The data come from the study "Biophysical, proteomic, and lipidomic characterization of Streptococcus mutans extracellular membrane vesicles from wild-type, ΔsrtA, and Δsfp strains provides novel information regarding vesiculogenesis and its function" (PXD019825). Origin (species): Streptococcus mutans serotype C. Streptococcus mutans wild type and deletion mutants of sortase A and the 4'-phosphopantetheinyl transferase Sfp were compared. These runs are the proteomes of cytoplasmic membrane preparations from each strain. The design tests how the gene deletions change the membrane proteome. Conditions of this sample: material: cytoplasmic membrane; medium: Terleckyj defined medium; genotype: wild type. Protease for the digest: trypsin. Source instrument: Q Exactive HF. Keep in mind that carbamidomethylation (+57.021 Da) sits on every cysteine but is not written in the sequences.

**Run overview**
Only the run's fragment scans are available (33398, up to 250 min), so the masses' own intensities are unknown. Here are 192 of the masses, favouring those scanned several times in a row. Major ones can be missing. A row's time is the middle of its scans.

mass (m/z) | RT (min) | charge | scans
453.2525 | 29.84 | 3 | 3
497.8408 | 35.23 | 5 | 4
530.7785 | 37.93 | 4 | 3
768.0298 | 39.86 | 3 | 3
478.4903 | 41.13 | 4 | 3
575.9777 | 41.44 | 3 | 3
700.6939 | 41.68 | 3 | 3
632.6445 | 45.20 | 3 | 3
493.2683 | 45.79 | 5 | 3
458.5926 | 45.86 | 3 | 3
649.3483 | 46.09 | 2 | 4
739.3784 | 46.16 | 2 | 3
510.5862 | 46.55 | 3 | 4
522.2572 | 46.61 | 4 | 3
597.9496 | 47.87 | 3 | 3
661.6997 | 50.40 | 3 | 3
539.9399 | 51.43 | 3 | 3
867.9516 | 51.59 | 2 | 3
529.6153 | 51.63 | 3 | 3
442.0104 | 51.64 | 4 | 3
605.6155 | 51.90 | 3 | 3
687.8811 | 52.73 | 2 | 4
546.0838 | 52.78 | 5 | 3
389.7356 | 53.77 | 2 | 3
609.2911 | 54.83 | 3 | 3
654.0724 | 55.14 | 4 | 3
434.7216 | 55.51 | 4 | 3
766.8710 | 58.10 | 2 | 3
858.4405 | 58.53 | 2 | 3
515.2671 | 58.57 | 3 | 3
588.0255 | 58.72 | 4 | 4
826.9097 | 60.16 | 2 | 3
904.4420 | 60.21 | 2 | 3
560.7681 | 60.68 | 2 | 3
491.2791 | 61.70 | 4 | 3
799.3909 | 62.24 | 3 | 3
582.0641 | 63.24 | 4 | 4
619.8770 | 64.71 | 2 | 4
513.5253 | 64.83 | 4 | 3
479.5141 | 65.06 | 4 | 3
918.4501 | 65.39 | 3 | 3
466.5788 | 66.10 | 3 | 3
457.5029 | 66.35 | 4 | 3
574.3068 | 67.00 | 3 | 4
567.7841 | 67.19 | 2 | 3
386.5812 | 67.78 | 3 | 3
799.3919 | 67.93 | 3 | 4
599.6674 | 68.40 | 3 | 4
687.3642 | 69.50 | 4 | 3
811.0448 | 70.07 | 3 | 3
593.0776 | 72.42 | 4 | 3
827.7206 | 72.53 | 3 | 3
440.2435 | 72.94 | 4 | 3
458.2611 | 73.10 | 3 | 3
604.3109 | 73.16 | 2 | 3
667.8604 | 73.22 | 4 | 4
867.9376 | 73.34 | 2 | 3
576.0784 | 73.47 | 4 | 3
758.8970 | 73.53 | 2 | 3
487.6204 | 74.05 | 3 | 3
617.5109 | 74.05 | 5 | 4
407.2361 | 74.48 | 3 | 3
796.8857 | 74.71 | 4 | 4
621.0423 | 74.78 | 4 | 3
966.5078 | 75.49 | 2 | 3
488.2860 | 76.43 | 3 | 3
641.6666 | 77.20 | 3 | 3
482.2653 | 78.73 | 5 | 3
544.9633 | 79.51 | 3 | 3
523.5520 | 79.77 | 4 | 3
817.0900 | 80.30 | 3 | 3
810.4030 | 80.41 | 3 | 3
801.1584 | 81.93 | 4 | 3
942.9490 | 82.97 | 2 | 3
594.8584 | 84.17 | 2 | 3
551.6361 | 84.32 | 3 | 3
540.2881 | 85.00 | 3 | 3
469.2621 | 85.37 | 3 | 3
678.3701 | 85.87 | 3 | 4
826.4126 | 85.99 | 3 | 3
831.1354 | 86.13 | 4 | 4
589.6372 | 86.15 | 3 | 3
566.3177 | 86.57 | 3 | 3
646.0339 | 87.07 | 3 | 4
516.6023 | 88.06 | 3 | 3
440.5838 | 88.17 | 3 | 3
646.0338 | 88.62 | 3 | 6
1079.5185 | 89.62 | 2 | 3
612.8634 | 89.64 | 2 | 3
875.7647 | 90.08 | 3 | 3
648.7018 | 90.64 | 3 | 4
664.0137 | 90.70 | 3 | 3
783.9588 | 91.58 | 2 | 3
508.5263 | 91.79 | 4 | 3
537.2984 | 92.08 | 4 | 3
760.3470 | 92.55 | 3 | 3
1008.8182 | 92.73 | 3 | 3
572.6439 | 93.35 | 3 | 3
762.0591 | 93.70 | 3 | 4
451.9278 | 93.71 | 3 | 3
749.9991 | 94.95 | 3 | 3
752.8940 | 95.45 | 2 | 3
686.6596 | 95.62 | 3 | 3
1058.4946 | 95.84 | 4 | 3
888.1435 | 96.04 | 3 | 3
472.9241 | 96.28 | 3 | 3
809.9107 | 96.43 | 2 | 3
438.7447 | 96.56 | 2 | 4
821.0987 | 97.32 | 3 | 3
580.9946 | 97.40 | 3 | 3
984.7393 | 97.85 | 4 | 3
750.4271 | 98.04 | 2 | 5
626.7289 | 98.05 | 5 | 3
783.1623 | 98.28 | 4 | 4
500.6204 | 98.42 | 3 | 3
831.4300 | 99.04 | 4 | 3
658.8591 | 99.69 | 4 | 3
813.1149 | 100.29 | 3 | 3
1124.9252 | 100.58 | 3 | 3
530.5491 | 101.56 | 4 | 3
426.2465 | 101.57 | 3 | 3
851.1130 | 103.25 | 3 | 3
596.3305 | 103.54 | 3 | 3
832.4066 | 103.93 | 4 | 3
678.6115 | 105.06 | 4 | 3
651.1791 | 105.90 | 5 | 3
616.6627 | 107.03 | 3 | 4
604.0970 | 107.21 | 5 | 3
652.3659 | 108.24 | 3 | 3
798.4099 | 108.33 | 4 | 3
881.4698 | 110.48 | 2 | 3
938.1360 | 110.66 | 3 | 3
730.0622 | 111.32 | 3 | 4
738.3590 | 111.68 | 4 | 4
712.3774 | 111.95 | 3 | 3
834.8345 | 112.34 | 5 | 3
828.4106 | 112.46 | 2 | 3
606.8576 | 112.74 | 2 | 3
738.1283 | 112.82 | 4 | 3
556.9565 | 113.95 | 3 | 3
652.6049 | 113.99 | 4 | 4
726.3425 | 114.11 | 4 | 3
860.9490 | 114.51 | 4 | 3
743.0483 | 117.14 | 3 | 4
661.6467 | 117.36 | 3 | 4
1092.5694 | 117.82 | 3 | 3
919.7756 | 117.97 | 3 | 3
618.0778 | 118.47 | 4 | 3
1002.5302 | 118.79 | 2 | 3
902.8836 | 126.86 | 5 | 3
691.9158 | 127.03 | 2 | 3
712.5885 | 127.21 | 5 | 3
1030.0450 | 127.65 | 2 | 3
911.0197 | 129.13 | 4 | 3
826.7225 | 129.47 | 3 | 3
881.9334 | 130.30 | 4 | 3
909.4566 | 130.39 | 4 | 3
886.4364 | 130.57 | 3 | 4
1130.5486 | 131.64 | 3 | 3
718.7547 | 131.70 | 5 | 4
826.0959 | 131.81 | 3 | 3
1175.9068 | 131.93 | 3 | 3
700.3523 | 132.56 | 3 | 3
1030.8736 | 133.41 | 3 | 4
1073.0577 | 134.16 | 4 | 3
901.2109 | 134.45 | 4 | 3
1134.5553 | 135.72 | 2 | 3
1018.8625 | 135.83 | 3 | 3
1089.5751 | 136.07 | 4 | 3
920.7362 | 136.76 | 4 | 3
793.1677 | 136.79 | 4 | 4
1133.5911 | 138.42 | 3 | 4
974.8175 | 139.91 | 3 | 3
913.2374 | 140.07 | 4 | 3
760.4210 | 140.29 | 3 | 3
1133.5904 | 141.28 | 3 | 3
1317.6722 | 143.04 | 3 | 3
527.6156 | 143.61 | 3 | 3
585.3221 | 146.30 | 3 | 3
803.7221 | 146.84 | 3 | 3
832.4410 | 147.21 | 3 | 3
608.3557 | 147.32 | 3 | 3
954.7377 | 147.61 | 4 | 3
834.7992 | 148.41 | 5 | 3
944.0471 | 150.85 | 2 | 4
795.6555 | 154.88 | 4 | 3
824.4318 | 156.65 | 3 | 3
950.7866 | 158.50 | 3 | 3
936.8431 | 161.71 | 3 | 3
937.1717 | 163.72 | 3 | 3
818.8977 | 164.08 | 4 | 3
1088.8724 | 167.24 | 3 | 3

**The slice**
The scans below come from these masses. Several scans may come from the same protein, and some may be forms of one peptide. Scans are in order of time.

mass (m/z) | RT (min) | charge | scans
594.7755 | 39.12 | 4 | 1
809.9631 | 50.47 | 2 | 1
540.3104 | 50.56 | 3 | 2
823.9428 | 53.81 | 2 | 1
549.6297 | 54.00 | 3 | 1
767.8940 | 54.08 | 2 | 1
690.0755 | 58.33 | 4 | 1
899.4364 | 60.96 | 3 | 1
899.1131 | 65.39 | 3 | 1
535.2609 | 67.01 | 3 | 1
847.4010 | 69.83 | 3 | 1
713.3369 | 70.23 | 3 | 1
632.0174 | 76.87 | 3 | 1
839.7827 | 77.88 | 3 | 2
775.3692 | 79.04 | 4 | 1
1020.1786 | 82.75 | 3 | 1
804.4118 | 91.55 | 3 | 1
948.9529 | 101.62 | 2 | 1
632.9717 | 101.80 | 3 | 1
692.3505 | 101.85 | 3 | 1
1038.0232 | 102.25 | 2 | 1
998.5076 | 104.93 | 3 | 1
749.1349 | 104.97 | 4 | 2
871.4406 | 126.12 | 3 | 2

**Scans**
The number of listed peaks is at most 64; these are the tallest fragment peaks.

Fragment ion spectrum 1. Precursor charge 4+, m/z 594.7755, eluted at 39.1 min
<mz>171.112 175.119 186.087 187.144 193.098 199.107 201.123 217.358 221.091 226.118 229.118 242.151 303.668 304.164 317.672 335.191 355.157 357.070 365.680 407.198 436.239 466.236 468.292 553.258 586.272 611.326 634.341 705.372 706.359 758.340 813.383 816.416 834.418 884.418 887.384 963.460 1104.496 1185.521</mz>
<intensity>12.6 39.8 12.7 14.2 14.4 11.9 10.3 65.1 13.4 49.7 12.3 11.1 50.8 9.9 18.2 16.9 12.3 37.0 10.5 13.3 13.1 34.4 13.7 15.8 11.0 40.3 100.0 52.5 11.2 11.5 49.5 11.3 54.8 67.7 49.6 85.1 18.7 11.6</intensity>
Annotation: 175.119 (y1), 304.164 (y2), 611.326 (y5), 813.383 (y7), 407.198 (y7^2+), 884.418 (y8), 1104.496 (y10), 466.236 (b4), 758.340 (b6), 887.384 (b7), 187.144 (a2)
Top hit: TLNHEYEVTGQGYASDGHLER
ID confidence: 0.90

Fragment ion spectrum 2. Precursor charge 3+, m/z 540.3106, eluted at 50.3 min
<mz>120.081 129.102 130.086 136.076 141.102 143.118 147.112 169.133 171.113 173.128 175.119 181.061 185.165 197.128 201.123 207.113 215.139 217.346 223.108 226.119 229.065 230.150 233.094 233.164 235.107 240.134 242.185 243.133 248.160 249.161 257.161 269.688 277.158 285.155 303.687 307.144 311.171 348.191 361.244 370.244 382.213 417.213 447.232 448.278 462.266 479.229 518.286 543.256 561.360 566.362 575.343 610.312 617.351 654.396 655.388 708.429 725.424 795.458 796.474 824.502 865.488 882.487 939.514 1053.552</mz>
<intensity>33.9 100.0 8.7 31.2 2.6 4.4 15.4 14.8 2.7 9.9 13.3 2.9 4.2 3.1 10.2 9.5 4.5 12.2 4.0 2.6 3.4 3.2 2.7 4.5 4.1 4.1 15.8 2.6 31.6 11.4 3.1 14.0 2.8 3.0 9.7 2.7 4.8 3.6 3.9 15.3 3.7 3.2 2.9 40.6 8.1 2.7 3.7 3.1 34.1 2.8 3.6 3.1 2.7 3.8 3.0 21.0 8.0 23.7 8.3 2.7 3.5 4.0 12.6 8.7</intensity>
Annotation: 147.112 (y1), 248.160 (y2), 361.244 (y3), 448.278 (y4), 561.360 (y5), 708.429 (y6), 795.458 (y7), 882.487 (y8), 939.514 (y9), 1053.552 (y10), 242.185 (b2), 370.244 (b3), 566.362 (b5), 129.102 (y1-18), 130.086 (y1-17), 230.150 (y2-18), 169.133 (int PV-28), 173.128 (int IS-28), 197.128 (int PV), 201.123 (int IS), 207.113 (int SF-28), 215.139 (int IT), 226.119 (int QP), 235.107 (int SF), 257.161 (int KQ), 311.171 (int PVN), 348.191 (int SFI), 120.081 (immonium F)
Top hit: LKQPVNGSSFISITK
ID confidence: 0.99

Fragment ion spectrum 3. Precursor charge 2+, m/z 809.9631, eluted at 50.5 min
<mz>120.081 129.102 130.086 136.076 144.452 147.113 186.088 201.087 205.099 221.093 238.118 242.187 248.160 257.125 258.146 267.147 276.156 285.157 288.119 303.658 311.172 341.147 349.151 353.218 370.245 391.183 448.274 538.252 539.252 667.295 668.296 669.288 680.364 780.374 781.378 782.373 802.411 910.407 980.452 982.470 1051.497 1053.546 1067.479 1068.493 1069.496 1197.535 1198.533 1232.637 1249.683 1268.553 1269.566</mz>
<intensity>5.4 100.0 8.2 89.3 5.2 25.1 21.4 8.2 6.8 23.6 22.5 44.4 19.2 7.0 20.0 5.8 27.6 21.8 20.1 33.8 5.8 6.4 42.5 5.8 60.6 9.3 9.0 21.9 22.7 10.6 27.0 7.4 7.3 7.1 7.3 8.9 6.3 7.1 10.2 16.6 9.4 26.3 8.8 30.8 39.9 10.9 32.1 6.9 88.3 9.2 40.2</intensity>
Same neutral mass as scan 2, in a different charge state and at about the same time. Shared peaks include scan 2's b2, b3, y1, y2, y4 and y10.
Annotation: 147.113 (y1), 248.160 (y2), 448.274 (y4), 1053.546 (y10), 1249.683 (y12), 242.187 (b2), 370.245 (b3), 129.102 (y1-18), 130.086 (y1-17), 1232.637 (y12-17), 680.364 (y13-18^2+), 353.218 (b3-17), 311.172 (int PVN), 120.081 (immonium F)
Top hit: LKQPVNGSSFISITK
ID confidence: 0.90

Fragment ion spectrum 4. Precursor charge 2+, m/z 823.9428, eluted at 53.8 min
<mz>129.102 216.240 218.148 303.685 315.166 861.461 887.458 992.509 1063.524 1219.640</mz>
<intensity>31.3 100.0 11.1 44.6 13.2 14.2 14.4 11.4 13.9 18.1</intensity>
Annotation: 218.148 (y2), 861.461 (y9), 992.509 (y10), 1219.640 (y13), 315.166 (b3), 129.102 (y1-18)
Top hit: KADIGVAMGITGTDVAK
ID confidence: 0.90

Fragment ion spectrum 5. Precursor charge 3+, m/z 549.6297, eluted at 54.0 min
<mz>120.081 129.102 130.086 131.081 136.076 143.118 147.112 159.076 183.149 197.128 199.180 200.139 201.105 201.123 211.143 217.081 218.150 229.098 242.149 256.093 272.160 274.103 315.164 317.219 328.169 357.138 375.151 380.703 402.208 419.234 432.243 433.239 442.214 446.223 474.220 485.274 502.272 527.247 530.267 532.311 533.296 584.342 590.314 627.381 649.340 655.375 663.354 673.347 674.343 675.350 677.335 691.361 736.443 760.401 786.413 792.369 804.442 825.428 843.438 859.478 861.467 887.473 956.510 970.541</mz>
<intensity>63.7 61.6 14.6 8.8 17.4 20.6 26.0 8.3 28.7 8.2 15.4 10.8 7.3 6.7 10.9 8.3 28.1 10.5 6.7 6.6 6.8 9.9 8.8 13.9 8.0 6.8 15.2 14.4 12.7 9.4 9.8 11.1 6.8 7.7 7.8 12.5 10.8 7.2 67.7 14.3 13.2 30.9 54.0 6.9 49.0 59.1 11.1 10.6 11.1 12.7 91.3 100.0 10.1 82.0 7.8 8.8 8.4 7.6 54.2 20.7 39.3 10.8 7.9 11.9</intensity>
Same neutral mass as scan 4, in a different charge state and at about the same time. Recurring here: that scan's b3, y2 and y9.
Annotation: 147.112 (y1), 218.150 (y2), 317.219 (y3), 432.243 (y4), 533.296 (y5), 590.314 (y6), 691.361 (y7), 804.442 (y8), 861.467 (y9), 200.139 (b2), 315.164 (b3), 485.274 (b5), 584.342 (b6), 655.375 (b7), 786.413 (b8), 843.438 (b9), 956.510 (b10), 129.102 (y1-18), 130.086 (y1-17), 201.123 (y2-17), 673.347 (y7-18), 674.343 (y7-17), 825.428 (b9-18), 627.381 (a7), 256.093 (int GTD-18), 272.160 (int GIT), 274.103 (int GTD), 375.151 (int TGTD)
Top hit: KADIGVAMGITGTDVAK
ID confidence: 0.99

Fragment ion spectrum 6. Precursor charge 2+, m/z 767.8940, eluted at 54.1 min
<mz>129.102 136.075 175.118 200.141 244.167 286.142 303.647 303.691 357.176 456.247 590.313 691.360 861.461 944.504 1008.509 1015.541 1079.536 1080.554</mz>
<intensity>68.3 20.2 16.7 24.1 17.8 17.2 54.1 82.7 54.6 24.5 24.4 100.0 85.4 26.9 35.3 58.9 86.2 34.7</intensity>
Relative to scan 5, the neutral mass is about 112.09 Da lighter. The peaks in common include that scan's y6, y7 and y9.
Annotation: 590.313 (y6), 691.360 (y7), 861.461 (y9), 1008.509 (y10), 1079.536 (y11), 357.176 (b4), 456.247 (b5), 129.102 (y1-18), 200.141 (y2-18), 944.504 (y10-64), 1015.541 (y11-64)
Top hit: ADIGVAM[+15.9949]GITGTDVAK
ID confidence: 0.90

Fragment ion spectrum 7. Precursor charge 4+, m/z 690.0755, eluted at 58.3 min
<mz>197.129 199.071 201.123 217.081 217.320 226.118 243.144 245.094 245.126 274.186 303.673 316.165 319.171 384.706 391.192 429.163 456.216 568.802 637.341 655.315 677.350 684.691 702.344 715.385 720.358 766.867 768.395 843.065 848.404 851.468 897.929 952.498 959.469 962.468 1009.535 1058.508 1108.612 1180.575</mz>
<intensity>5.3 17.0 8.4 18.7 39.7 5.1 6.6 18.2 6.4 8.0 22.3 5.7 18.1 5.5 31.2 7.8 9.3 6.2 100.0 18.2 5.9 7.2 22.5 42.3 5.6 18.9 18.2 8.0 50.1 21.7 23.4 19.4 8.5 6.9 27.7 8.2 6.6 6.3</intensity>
Annotation: 391.192 (y3), 720.358 (y6), 702.344 (y12^2+), 766.867 (y13^2+), 848.404 (y14^2+), 897.929 (y15^2+), 429.163 (b4-18)
Top hit: ETSELCNKVYENGQLRDLTDTDR via the M+1 peak
ID confidence: 0.85
Other candidates: another sequence or form (prob. 0.15)

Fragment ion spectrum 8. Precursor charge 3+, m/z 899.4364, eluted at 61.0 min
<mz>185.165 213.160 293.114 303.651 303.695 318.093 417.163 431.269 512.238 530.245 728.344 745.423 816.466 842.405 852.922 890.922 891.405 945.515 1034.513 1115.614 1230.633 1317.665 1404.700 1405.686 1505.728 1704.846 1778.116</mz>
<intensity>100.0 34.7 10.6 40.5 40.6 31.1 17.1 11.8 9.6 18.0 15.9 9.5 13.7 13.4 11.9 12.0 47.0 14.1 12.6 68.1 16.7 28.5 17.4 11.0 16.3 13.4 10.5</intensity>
Annotation: 431.269 (y3), 745.423 (y6), 816.466 (y7), 945.515 (y8), 1115.614 (y10), 1230.633 (y11), 1317.665 (y12), 1404.700 (y13), 1505.728 (y14), 1704.846 (y16), 852.922 (y16^2+), 1034.513 (y19^2+), 213.160 (b2), 530.245 (b5), 512.238 (b5-18), 185.165 (a2), 293.114 (int YE), 318.093 (int SDD), 417.163 (int VSDD)
Top hit: LVSDDVYEAAQTSSN[+0.9840]GLEASQVQKR
ID confidence: 0.99

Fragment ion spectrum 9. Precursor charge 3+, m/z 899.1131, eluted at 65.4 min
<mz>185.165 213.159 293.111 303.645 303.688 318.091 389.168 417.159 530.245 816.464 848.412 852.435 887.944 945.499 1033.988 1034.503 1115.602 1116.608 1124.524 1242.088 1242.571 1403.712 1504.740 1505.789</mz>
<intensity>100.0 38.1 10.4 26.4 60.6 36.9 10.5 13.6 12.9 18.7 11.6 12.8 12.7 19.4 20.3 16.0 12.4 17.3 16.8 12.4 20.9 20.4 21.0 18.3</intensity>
Relative to scan 8, the neutral mass is about 0.97 Da lighter. Shared peaks include scan 8's b2, b5, y7, y8 and y10. Moved by the same mass, divided by the ion's charge: that scan's y13 to 1403.712, y14 to 1504.740, y16^2+ to 852.435.
Annotation: 816.464 (y7), 945.499 (y8), 1115.602 (y10), 1403.712 (y13), 1504.740 (y14), 852.435 (y16^2+), 887.944 (y17^2+), 1033.988 (y19^2+), 1242.088 (y23^2+), 213.159 (b2), 530.245 (b5), 185.165 (a2), 293.111 (int YE), 318.091 (int SDD), 417.159 (int VSDD)
Top hit: LVSDDVYEAAQTSSNGLEASQVQKR
ID confidence: 0.90

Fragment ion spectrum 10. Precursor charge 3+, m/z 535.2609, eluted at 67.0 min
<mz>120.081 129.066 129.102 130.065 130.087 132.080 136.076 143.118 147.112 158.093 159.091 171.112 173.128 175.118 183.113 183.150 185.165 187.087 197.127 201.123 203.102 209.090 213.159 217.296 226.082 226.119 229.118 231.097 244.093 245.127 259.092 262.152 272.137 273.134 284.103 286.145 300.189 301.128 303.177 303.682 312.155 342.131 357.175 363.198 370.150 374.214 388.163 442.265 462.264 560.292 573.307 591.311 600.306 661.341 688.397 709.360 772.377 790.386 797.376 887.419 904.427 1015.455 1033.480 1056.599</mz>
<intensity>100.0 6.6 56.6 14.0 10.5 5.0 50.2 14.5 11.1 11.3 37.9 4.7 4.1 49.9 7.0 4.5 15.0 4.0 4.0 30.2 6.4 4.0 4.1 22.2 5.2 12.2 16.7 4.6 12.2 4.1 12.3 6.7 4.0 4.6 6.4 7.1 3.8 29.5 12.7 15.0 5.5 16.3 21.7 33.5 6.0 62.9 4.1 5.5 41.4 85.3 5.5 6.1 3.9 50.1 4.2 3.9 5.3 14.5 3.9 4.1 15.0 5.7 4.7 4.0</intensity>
Annotation: 175.118 (y1), 303.177 (y2), 374.214 (y3), 560.292 (y4), 661.341 (y5), 790.386 (y6), 904.427 (y7), 1033.480 (y8), 129.066 (b2), 357.175 (b4), 158.093 (y1-17), 272.137 (y4-17^2+), 772.377 (y6-18), 1015.455 (y8-18), 797.376 (b8-17), 159.091 (immonium W)
Top hit: AGIDLTENETWAQR
ID confidence: 0.98

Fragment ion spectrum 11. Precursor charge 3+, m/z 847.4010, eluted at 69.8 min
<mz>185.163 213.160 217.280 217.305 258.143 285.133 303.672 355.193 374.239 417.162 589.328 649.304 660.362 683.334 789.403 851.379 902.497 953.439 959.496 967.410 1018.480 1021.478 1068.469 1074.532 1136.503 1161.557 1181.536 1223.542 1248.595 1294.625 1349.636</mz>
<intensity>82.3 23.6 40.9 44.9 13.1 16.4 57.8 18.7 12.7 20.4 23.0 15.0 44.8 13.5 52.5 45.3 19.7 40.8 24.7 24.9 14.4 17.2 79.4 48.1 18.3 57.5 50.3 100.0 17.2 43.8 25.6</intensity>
Compared with scan 8, this peptide measures about 156.11 Da lighter. Recurring here: scan 8's b2. Moved by the same mass: scan 8's y6 to 589.328 (y5 here), y7 to 660.362 (y6 here), y8 to 789.403 (y7 here), y10 to 959.496 (y9 here), y11 to 1074.532 (y10 here).
Annotation: 374.239 (y3), 589.328 (y5), 660.362 (y6), 789.403 (y7), 902.497 (y8), 959.496 (y9), 1074.532 (y10), 1161.557 (y11), 1248.595 (y12), 1349.636 (y13), 213.160 (b2), 258.143 (y2-17), 185.163 (a2)
Top hit: LVSDDVYEAAQTSSN[+0.9840]GLEASQVQK
ID confidence: 0.90

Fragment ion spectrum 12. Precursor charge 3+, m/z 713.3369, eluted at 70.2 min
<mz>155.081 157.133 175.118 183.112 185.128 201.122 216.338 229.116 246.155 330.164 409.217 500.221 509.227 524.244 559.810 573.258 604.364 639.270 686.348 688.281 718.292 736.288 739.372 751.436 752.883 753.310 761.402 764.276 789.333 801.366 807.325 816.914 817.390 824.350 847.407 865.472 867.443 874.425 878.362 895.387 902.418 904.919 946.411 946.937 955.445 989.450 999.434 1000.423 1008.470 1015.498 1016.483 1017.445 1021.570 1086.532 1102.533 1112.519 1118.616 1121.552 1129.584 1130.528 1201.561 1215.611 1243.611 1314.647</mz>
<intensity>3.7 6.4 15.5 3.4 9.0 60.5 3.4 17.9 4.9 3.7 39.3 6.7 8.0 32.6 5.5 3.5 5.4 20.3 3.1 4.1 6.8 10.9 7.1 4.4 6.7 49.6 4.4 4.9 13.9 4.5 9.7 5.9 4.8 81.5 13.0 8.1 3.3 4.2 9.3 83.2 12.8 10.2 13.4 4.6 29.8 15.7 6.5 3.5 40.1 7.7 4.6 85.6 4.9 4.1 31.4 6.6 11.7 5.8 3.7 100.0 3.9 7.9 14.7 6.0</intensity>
Annotation: 175.118 (y1), 246.155 (y2), 409.217 (y3), 524.244 (y4), 639.270 (y5), 753.310 (y6), 824.350 (y7), 895.387 (y8), 1008.470 (y9), 1121.552 (y10), 739.372 (y13^2+), 847.407 (y15^2+), 904.919 (y16^2+), 955.445 (y17^2+), 229.116 (b2), 330.164 (b3), 946.411 (b8), 1017.445 (b9), 509.227 (b9^2+), 1130.528 (b10), 1243.611 (b11), 1314.647 (b12), 736.288 (y6-17), 807.325 (y7-17), 878.362 (y8-17), 999.434 (b9-18), 1000.423 (b9-17), 500.221 (b9-18^2+), 1112.519 (b10-18), 201.122 (a2), 989.450 (a9), 1102.533 (a10), 1215.611 (a11), 157.133 (int AI-28), 185.128 (int AI)
Top hit: DLTDTDREAILAANDDYAR
ID confidence: 0.99

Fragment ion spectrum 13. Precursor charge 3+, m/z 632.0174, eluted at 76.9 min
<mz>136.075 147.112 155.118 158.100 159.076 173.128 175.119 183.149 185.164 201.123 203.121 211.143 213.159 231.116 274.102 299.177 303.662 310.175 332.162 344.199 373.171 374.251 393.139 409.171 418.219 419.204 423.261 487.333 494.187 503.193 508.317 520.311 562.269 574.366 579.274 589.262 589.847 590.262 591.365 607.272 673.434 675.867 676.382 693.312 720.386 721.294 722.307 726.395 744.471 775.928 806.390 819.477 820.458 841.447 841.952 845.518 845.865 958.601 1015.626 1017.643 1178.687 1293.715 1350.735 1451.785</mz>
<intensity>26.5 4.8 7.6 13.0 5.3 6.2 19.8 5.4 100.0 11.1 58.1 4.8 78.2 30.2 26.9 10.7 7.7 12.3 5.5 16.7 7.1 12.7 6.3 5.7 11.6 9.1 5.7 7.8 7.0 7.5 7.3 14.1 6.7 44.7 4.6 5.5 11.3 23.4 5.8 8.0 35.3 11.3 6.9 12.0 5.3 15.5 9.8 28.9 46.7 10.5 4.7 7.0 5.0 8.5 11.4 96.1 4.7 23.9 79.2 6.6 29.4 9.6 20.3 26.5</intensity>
Annotation: 175.119 (y1), 374.251 (y3), 487.333 (y4), 574.366 (y5), 673.434 (y6), 744.471 (y7), 845.518 (y8), 423.261 (y8^2+), 958.601 (y9), 1015.626 (y10), 508.317 (y10^2+), 1178.687 (y11), 589.847 (y11^2+), 1293.715 (y12), 1350.735 (y13), 675.867 (y13^2+), 1451.785 (y14), 726.395 (y14^2+), 775.928 (y15^2+), 841.447 (y16^2+), 213.159 (b2), 344.199 (b3), 185.164 (a2), 159.076 (int TG), 173.128 (int VT-28), 201.123 (int VT), 203.121 (int VM-28), 231.116 (int VM), 274.102 (int TGD), 332.162 (int MVT), 373.171 (int VTGD), 393.139 (int GDYG), 136.075 (immonium Y), 841.952 (y16^2+ iso1)
Top hit: IVMVTGDYGLTAVSIAKR
ID confidence: 0.99

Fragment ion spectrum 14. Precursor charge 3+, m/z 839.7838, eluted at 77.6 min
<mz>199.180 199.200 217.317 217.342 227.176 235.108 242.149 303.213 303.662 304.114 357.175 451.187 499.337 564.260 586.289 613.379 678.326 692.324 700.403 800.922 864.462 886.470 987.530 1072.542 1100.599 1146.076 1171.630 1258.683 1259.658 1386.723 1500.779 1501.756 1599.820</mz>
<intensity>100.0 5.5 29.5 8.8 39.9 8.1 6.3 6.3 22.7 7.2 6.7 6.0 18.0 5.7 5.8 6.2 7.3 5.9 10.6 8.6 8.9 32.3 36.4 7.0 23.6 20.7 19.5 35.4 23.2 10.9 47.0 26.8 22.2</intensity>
Annotation: 303.213 (y2), 499.337 (y4), 613.379 (y5), 700.403 (y6), 886.470 (y8), 987.530 (y9), 1100.599 (y10), 1171.630 (y11), 1258.683 (y12), 1386.723 (y13), 1500.779 (y14), 1599.820 (y15), 864.462 (y16^2+), 1072.542 (y20^2+), 1146.076 (y21^2+), 227.176 (b2), 1259.658 (b11), 199.180 (a2), 235.108 (int FS), 242.149 (int LQ), 304.114 (int STD), 357.175 (int DLQ)
Top hit: IIFSTDLQVNQSALTGESNPVRK
ID confidence: 0.99

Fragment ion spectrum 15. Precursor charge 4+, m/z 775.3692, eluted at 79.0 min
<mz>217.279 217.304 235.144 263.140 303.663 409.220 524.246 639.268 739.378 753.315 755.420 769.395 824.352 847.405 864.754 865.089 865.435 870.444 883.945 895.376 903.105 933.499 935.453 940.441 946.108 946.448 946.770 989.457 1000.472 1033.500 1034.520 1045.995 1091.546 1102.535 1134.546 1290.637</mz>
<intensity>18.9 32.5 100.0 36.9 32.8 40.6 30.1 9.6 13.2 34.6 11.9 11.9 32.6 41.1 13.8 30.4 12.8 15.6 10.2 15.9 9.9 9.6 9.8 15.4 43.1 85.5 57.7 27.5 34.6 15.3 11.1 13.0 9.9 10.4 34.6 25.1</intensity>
Against scan 12, the neutral mass is about 960.46 Da heavier. Recurring here: that scan's y3, y4, y5, y6, y7, y8, y13^2+ and y15^2+. Shifted by that mass, divided by the ion's charge: scan 12's b3 to 1290.637 (b11 here), b9^2+ to 989.457 (b17^2+ here).
Annotation: 409.220 (y3), 524.246 (y4), 639.268 (y5), 753.315 (y6), 824.352 (y7), 895.376 (y8), 739.378 (y13^2+), 847.405 (y15^2+), 864.754 (y23^3+), 903.105 (y24^3+), 946.108 (y25^3+), 1000.472 (y26^3+), 263.140 (b2), 1290.637 (b11), 989.457 (b17^2+), 1045.995 (b18^2+), 1102.535 (b19^2+), 946.448 (y17-18^2+), 235.144 (a2), 865.089 (y23^3+ iso1)
Top hit: VYEN[+0.9840]GQLRDLTDTDREAILAANDDYAR
ID confidence: 0.85
Other candidates: VYENGQ[+0.9840]LRDLTDTDREAILAANDDYAR (prob. 0.05)
The doubt is over which residue is modified.

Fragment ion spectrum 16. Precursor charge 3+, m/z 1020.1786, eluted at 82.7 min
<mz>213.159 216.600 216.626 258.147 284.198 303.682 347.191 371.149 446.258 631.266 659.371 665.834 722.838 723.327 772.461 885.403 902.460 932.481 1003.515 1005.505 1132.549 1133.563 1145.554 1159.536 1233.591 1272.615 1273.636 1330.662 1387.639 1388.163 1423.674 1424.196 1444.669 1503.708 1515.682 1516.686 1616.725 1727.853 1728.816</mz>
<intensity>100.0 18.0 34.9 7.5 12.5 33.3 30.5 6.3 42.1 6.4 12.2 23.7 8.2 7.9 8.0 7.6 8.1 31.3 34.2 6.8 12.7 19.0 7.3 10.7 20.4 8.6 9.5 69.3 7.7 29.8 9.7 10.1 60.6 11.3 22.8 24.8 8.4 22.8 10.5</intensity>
Annotation: 347.191 (y3), 446.258 (y4), 659.371 (y6), 772.461 (y7), 932.481 (y8), 1003.515 (y9), 1132.549 (y10), 1233.591 (y11), 1330.662 (y12), 665.834 (y12^2+), 213.159 (b2), 284.198 (b3), 1727.853 (b16), 258.147 (y2-18)
Top hit: VLAPSDENPRYTVLGDPTEACLNVVAEK via the M+1 peak
ID confidence: 0.85
Other candidates: another sequence or form (prob. 0.15)

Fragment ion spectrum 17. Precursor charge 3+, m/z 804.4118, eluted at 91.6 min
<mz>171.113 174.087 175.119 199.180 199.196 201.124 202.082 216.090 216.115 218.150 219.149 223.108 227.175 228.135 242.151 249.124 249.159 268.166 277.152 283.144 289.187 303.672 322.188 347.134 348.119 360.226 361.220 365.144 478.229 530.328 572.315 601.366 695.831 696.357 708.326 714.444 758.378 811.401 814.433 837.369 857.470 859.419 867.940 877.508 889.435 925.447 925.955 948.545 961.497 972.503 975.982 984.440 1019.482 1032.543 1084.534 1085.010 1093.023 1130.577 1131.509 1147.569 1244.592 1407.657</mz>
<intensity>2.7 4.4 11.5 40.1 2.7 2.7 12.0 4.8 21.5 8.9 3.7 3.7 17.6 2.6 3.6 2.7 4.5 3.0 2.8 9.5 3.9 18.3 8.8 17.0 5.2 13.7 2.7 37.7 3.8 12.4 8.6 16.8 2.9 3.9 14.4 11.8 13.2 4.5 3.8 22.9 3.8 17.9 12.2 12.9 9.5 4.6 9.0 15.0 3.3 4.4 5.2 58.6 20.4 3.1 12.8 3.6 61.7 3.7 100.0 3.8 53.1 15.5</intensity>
Annotation: nothing assigned
Top hit: no confident match

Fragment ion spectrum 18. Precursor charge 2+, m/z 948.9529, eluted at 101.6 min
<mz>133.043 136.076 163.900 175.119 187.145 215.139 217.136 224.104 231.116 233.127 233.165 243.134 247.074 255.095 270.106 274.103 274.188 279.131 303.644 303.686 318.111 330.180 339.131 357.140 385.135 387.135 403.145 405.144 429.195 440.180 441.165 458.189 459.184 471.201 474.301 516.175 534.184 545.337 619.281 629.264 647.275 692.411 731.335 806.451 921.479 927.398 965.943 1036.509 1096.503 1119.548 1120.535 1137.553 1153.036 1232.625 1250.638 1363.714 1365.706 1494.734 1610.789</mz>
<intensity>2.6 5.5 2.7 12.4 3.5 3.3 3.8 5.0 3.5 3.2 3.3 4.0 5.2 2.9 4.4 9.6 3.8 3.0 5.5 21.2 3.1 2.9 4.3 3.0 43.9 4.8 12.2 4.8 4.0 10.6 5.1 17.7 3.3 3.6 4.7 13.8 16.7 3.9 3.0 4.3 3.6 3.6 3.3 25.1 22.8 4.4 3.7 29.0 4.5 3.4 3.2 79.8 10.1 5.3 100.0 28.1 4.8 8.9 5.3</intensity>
Annotation: 175.119 (y1), 274.188 (y2), 474.301 (y4), 545.337 (y5), 692.411 (y6), 806.451 (y7), 921.479 (y8), 1036.509 (y9), 1137.553 (y10), 1250.638 (y11), 1363.714 (y12), 1494.734 (y13), 403.145 (b4), 534.184 (b5), 647.275 (b6), 1119.548 (y10-18), 1120.535 (y10-17), 1232.625 (y11-18), 270.106 (b3-18), 385.135 (b4-18), 516.175 (b5-18), 629.264 (b6-18), 187.145 (int LT-28), 215.139 (int LT), 247.074 (int DM), 274.103 (int SAD), 318.111 (int ADM), 405.144 (int SADM)
Top hit: ESADMILTDDNFASIVR
ID confidence: 0.99

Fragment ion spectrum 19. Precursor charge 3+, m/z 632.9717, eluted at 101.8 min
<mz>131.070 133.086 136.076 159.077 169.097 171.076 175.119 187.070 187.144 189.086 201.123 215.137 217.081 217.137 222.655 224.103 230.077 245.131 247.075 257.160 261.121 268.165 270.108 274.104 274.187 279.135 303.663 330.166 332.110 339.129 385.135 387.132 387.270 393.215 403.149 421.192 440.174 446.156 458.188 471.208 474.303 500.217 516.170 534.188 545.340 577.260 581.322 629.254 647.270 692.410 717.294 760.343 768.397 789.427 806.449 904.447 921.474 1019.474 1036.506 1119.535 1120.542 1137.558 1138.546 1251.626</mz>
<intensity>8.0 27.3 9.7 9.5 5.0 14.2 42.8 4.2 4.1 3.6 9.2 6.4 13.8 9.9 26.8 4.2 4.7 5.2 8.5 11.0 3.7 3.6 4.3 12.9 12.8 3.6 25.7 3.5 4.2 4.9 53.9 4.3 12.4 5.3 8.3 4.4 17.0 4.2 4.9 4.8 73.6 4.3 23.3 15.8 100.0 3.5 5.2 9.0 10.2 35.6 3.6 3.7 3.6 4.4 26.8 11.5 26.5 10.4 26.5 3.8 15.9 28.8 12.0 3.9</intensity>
The same neutral mass as scan 18, in a different charge state and at about the same time. The peaks in common include that scan's y2, y4, y5, y6, y7, y8, y9 and y10.
Annotation: 175.119 (y1), 274.187 (y2), 387.270 (y3), 474.303 (y4), 545.340 (y5), 692.410 (y6), 806.449 (y7), 921.474 (y8), 1036.506 (y9), 1137.558 (y10), 217.081 (b2), 403.149 (b4), 534.188 (b5), 647.270 (b6), 760.343 (b7), 257.160 (y2-17), 789.427 (y7-17), 904.447 (y8-17), 1019.474 (y9-17), 1119.535 (y10-18), 270.108 (b3-18), 385.135 (b4-18), 516.170 (b5-18), 629.254 (b6-18), 189.086 (a2), 159.077 (int SA), 187.070 (int AD), 187.144 (int LT-28), 201.123 (int SI), 215.137 (int LT), 217.137 (int MI-28), 230.077 (int DN), 245.131 (int MI), 247.075 (int DM), 274.104 (int SAD), 330.166 (int LTD), 332.110 (int TDD)
Top hit: ESADMILTDDNFASIVR
ID confidence: 0.99

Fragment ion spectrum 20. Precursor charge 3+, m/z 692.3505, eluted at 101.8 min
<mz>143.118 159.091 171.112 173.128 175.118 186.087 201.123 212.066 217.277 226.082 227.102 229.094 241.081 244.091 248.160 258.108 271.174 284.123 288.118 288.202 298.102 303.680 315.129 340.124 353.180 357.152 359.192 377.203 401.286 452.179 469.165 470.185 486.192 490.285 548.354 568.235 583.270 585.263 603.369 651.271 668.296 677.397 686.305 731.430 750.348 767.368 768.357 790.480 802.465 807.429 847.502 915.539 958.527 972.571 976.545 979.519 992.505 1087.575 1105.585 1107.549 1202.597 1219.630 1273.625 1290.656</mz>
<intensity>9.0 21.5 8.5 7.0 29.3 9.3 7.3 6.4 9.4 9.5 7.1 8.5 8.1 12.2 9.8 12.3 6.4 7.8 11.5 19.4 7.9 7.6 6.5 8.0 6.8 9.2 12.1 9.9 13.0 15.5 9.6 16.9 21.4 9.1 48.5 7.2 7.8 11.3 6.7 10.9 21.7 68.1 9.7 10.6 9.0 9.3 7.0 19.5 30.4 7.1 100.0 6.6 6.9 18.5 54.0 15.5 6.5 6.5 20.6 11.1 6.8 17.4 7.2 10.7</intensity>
Annotation: 175.118 (y1), 288.202 (y2), 401.286 (y3), 548.354 (y4), 677.397 (y5), 790.480 (y6), 847.502 (y7), 976.545 (y8), 1105.585 (y9), 1219.630 (y10), 1290.656 (y11), 229.094 (b2), 357.152 (b3), 486.192 (b4), 585.263 (b5), 686.305 (b6), 271.174 (y2-17), 958.527 (y8-18), 1087.575 (y9-18), 1202.597 (y10-17), 212.066 (b2-17), 340.124 (b3-17), 469.165 (b4-17), 568.235 (b5-17), 668.296 (b6-18), 767.368 (b7-18), 768.357 (b7-17), 143.118 (int VA-28), 171.112 (int VA), 173.128 (int VT-28), 186.087 (int AN), 201.123 (int VT), 226.082 (int NE-18), 244.091 (int NE), 258.108 (int QE), 315.129 (int ANE)
Top hit: NNQEVTVANEEGLEFLLR
ID confidence: 0.99

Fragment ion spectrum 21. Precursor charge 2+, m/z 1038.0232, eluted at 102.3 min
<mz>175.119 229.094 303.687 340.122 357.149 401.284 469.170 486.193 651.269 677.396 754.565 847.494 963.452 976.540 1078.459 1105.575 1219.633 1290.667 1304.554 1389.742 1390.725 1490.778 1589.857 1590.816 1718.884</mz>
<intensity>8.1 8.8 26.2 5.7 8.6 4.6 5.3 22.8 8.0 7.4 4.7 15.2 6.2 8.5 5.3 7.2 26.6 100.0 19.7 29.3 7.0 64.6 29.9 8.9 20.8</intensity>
The same neutral mass as scan 20, at another charge and at about the same time. The peaks in common include that scan's y1, y3, y5, y7, y8, y9, y10 and y11.
Annotation: 175.119 (y1), 401.284 (y3), 677.396 (y5), 847.494 (y7), 976.540 (y8), 1105.575 (y9), 1219.633 (y10), 1290.667 (y11), 1389.742 (y12), 1490.778 (y13), 1589.857 (y14), 1718.884 (y15), 229.094 (b2), 357.149 (b3), 486.193 (b4), 340.122 (b3-17), 469.170 (b4-17)
Top hit: NNQEVTVANEEGLEFLLR
ID confidence: 0.99

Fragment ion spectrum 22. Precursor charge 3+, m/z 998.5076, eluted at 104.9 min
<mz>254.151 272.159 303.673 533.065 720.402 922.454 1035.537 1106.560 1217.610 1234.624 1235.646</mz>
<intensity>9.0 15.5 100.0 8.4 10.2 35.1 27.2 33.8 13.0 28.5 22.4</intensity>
Annotation: 720.402 (y6), 922.454 (y8), 1035.537 (y9), 1234.624 (y11), 1217.610 (y11-17), 254.151 (int TGL-18), 272.159 (int TGL)
Top hit: VVTGLELKDMSDDDLKQALSDEVVFAR
ID confidence: 0.60
Other candidates: another sequence or form (prob. 0.40)

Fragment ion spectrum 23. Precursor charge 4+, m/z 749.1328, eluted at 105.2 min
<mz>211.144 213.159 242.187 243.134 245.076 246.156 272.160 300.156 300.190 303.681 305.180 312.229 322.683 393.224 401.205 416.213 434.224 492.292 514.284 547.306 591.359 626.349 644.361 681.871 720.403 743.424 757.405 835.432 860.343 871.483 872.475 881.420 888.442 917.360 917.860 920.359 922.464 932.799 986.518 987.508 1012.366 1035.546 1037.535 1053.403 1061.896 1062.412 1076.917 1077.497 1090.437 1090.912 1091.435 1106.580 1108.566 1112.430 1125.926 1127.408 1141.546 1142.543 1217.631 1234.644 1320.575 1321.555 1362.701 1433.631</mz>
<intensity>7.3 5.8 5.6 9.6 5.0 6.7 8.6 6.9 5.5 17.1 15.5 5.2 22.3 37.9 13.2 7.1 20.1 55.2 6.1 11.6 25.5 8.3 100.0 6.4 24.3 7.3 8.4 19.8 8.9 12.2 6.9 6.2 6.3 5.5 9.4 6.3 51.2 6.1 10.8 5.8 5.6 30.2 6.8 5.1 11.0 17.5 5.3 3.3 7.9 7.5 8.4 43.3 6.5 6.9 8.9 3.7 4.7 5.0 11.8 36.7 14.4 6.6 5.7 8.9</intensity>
Annotation: 246.156 (y2), 393.224 (y3), 492.292 (y4), 591.359 (y5), 720.403 (y6), 835.432 (y7), 922.464 (y8), 1035.546 (y9), 1106.580 (y10), 1234.644 (y11), 681.871 (y12^2+), 1077.497 (y19^2+), 1141.546 (y20^2+), 300.190 (b3), 1217.631 (y11-17), 242.187 (int LK), 243.134 (int LE), 245.076 (int DE), 272.160 (int TGL), 300.156 (int GLE), 401.205 (int TGLE)
Top hit: VVTGLELKDMSDDDLKQALSDEVVFAR
ID confidence: 0.99

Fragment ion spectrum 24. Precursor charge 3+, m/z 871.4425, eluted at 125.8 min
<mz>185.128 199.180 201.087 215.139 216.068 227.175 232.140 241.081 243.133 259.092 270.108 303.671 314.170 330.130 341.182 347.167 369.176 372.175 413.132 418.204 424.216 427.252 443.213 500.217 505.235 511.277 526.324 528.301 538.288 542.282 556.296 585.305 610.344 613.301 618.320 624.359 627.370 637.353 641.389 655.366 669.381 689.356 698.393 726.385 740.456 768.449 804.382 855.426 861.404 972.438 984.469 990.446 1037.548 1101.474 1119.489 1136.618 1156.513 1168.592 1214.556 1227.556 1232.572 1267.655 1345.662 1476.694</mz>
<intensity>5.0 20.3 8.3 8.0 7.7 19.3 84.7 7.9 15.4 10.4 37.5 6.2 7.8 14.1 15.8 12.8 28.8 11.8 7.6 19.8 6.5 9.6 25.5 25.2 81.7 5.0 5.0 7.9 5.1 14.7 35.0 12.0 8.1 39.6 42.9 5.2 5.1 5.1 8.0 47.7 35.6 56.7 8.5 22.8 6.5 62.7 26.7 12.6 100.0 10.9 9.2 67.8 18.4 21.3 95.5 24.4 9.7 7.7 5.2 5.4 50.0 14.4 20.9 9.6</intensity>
Annotation: 232.140 (y2), 347.167 (y3), 418.204 (y4), 505.235 (y5), 618.320 (y6), 689.356 (y7), 804.382 (y8), 861.404 (y9), 990.446 (y10), 1119.489 (y11), 1232.572 (y12), 1345.662 (y13), 1476.694 (y14), 227.175 (b2), 427.252 (b4), 556.296 (b5), 669.381 (b6), 768.449 (b7), 1037.548 (b10), 1136.618 (b11), 1267.655 (b12), 972.438 (y10-18), 1101.474 (y11-18), 1214.556 (y12-18), 538.288 (b5-18), 199.180 (a2), 528.301 (a5), 641.389 (a6), 740.456 (a7), 185.128 (int LA), 201.087 (int AE), 215.139 (int EL-28), 241.081 (int EE-18), 243.133 (int EL), 259.092 (int EE), 270.108 (int PGD), 314.170 (int LAE), 330.130 (int AEE), 369.176 (int VPGD), 372.175 (int EEL), 443.213 (int LAEE), 500.217 (int PGDVM), 613.301 (int PGDVML)
Top hit: ILAEELVPGDVMLIEEGDAISADGR
ID confidence: 0.99

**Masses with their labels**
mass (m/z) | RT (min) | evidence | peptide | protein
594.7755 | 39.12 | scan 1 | TLNHEYEVTGQGYASDGHLER | Cation-transporting P-type ATPase (A0AAX1K2Q8)
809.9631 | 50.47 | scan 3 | LKQPVNGSSFISITK | Cation-transporting P-type ATPase (A0AAX1K2Q8)
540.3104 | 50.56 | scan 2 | LKQPVNGSSFISITK | Cation-transporting P-type ATPase (A0AAX1K2Q8)
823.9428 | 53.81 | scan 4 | KADIGVAMGITGTDVAK | Cation-transporting P-type ATPase (A0AAX1K2Q8)
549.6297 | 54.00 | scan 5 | KADIGVAMGITGTDVAK | Cation-transporting P-type ATPase (A0AAX1K2Q8)
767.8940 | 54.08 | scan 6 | ADIGVAM[+15.9949]GITGTDVAK | Cation-transporting P-type ATPase (A0AAX1K2Q8)
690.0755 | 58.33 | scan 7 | ETSELCNKVYENGQLRDLTDTDR via the M+1 peak | Cation-transporting P-type ATPase (A0AAX1K2Q8)
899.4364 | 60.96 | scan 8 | LVSDDVYEAAQTSSN[+0.9840]GLEASQVQKR | Cation-transporting P-type ATPase (A0AAX1K2Q8)
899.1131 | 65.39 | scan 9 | LVSDDVYEAAQTSSNGLEASQVQKR | Cation-transporting P-type ATPase (A0AAX1K2Q8)
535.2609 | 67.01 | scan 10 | AGIDLTENETWAQR | Cation-transporting P-type ATPase (A0AAX1K2Q8)
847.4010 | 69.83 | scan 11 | LVSDDVYEAAQTSSN[+0.9840]GLEASQVQK | Cation-transporting P-type ATPase (A0AAX1K2Q8)
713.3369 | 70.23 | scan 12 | DLTDTDREAILAANDDYAR | Cation-transporting P-type ATPase (A0AAX1K2Q8)
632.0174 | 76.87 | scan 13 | IVMVTGDYGLTAVSIAKR | Cation-transporting P-type ATPase (A0AAX1K2Q8)
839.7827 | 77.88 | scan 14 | IIFSTDLQVNQSALTGESNPVRK | Cation-transporting P-type ATPase (A0AAX1K2Q8)
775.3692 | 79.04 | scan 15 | VYEN[+0.9840]GQLRDLTDTDREAILAANDDYAR (site uncertain) | Cation-transporting P-type ATPase (A0AAX1K2Q8)
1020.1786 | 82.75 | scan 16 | VLAPSDENPRYTVLGDPTEACLNVVAEK via the M+1 peak | Cation-transporting P-type ATPase (A0AAX1K2Q8)
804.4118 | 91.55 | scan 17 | unknown | -
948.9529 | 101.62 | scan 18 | ESADMILTDDNFASIVR | Cation-transporting P-type ATPase (A0AAX1K2Q8)
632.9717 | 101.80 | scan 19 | ESADMILTDDNFASIVR | Cation-transporting P-type ATPase (A0AAX1K2Q8)
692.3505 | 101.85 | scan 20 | NNQEVTVANEEGLEFLLR | Cation-transporting P-type ATPase (A0AAX1K2Q8)
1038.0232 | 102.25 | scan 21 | NNQEVTVANEEGLEFLLR | Cation-transporting P-type ATPase (A0AAX1K2Q8)
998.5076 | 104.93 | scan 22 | VVTGLELKDMSDDDLKQALSDEVVFAR (uncertain) | Cation-transporting P-type ATPase (A0AAX1K2Q8), if the peptide is right
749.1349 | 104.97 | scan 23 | VVTGLELKDMSDDDLKQALSDEVVFAR | Cation-transporting P-type ATPase (A0AAX1K2Q8)
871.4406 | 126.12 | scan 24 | ILAEELVPGDVMLIEEGDAISADGR | Cation-transporting P-type ATPase (A0AAX1K2Q8)

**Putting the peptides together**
- Scans 1, 2, 3, 4, 5, 6, 7, 8, 9, 10, 11, 12, 13, 14, 15, 16, 18, 19, 20, 21, 23 and 24: 17 peptides of Cation-transporting P-type ATPase (IGS65_000915, A0AAX1K2Q8). These scans cover residues 15-39, 135-182, 352-390, 400-441, 460-474, 479-513, 578-595, 606-632 and 667-700 of its 930 residues. Scan 22 may belong here too.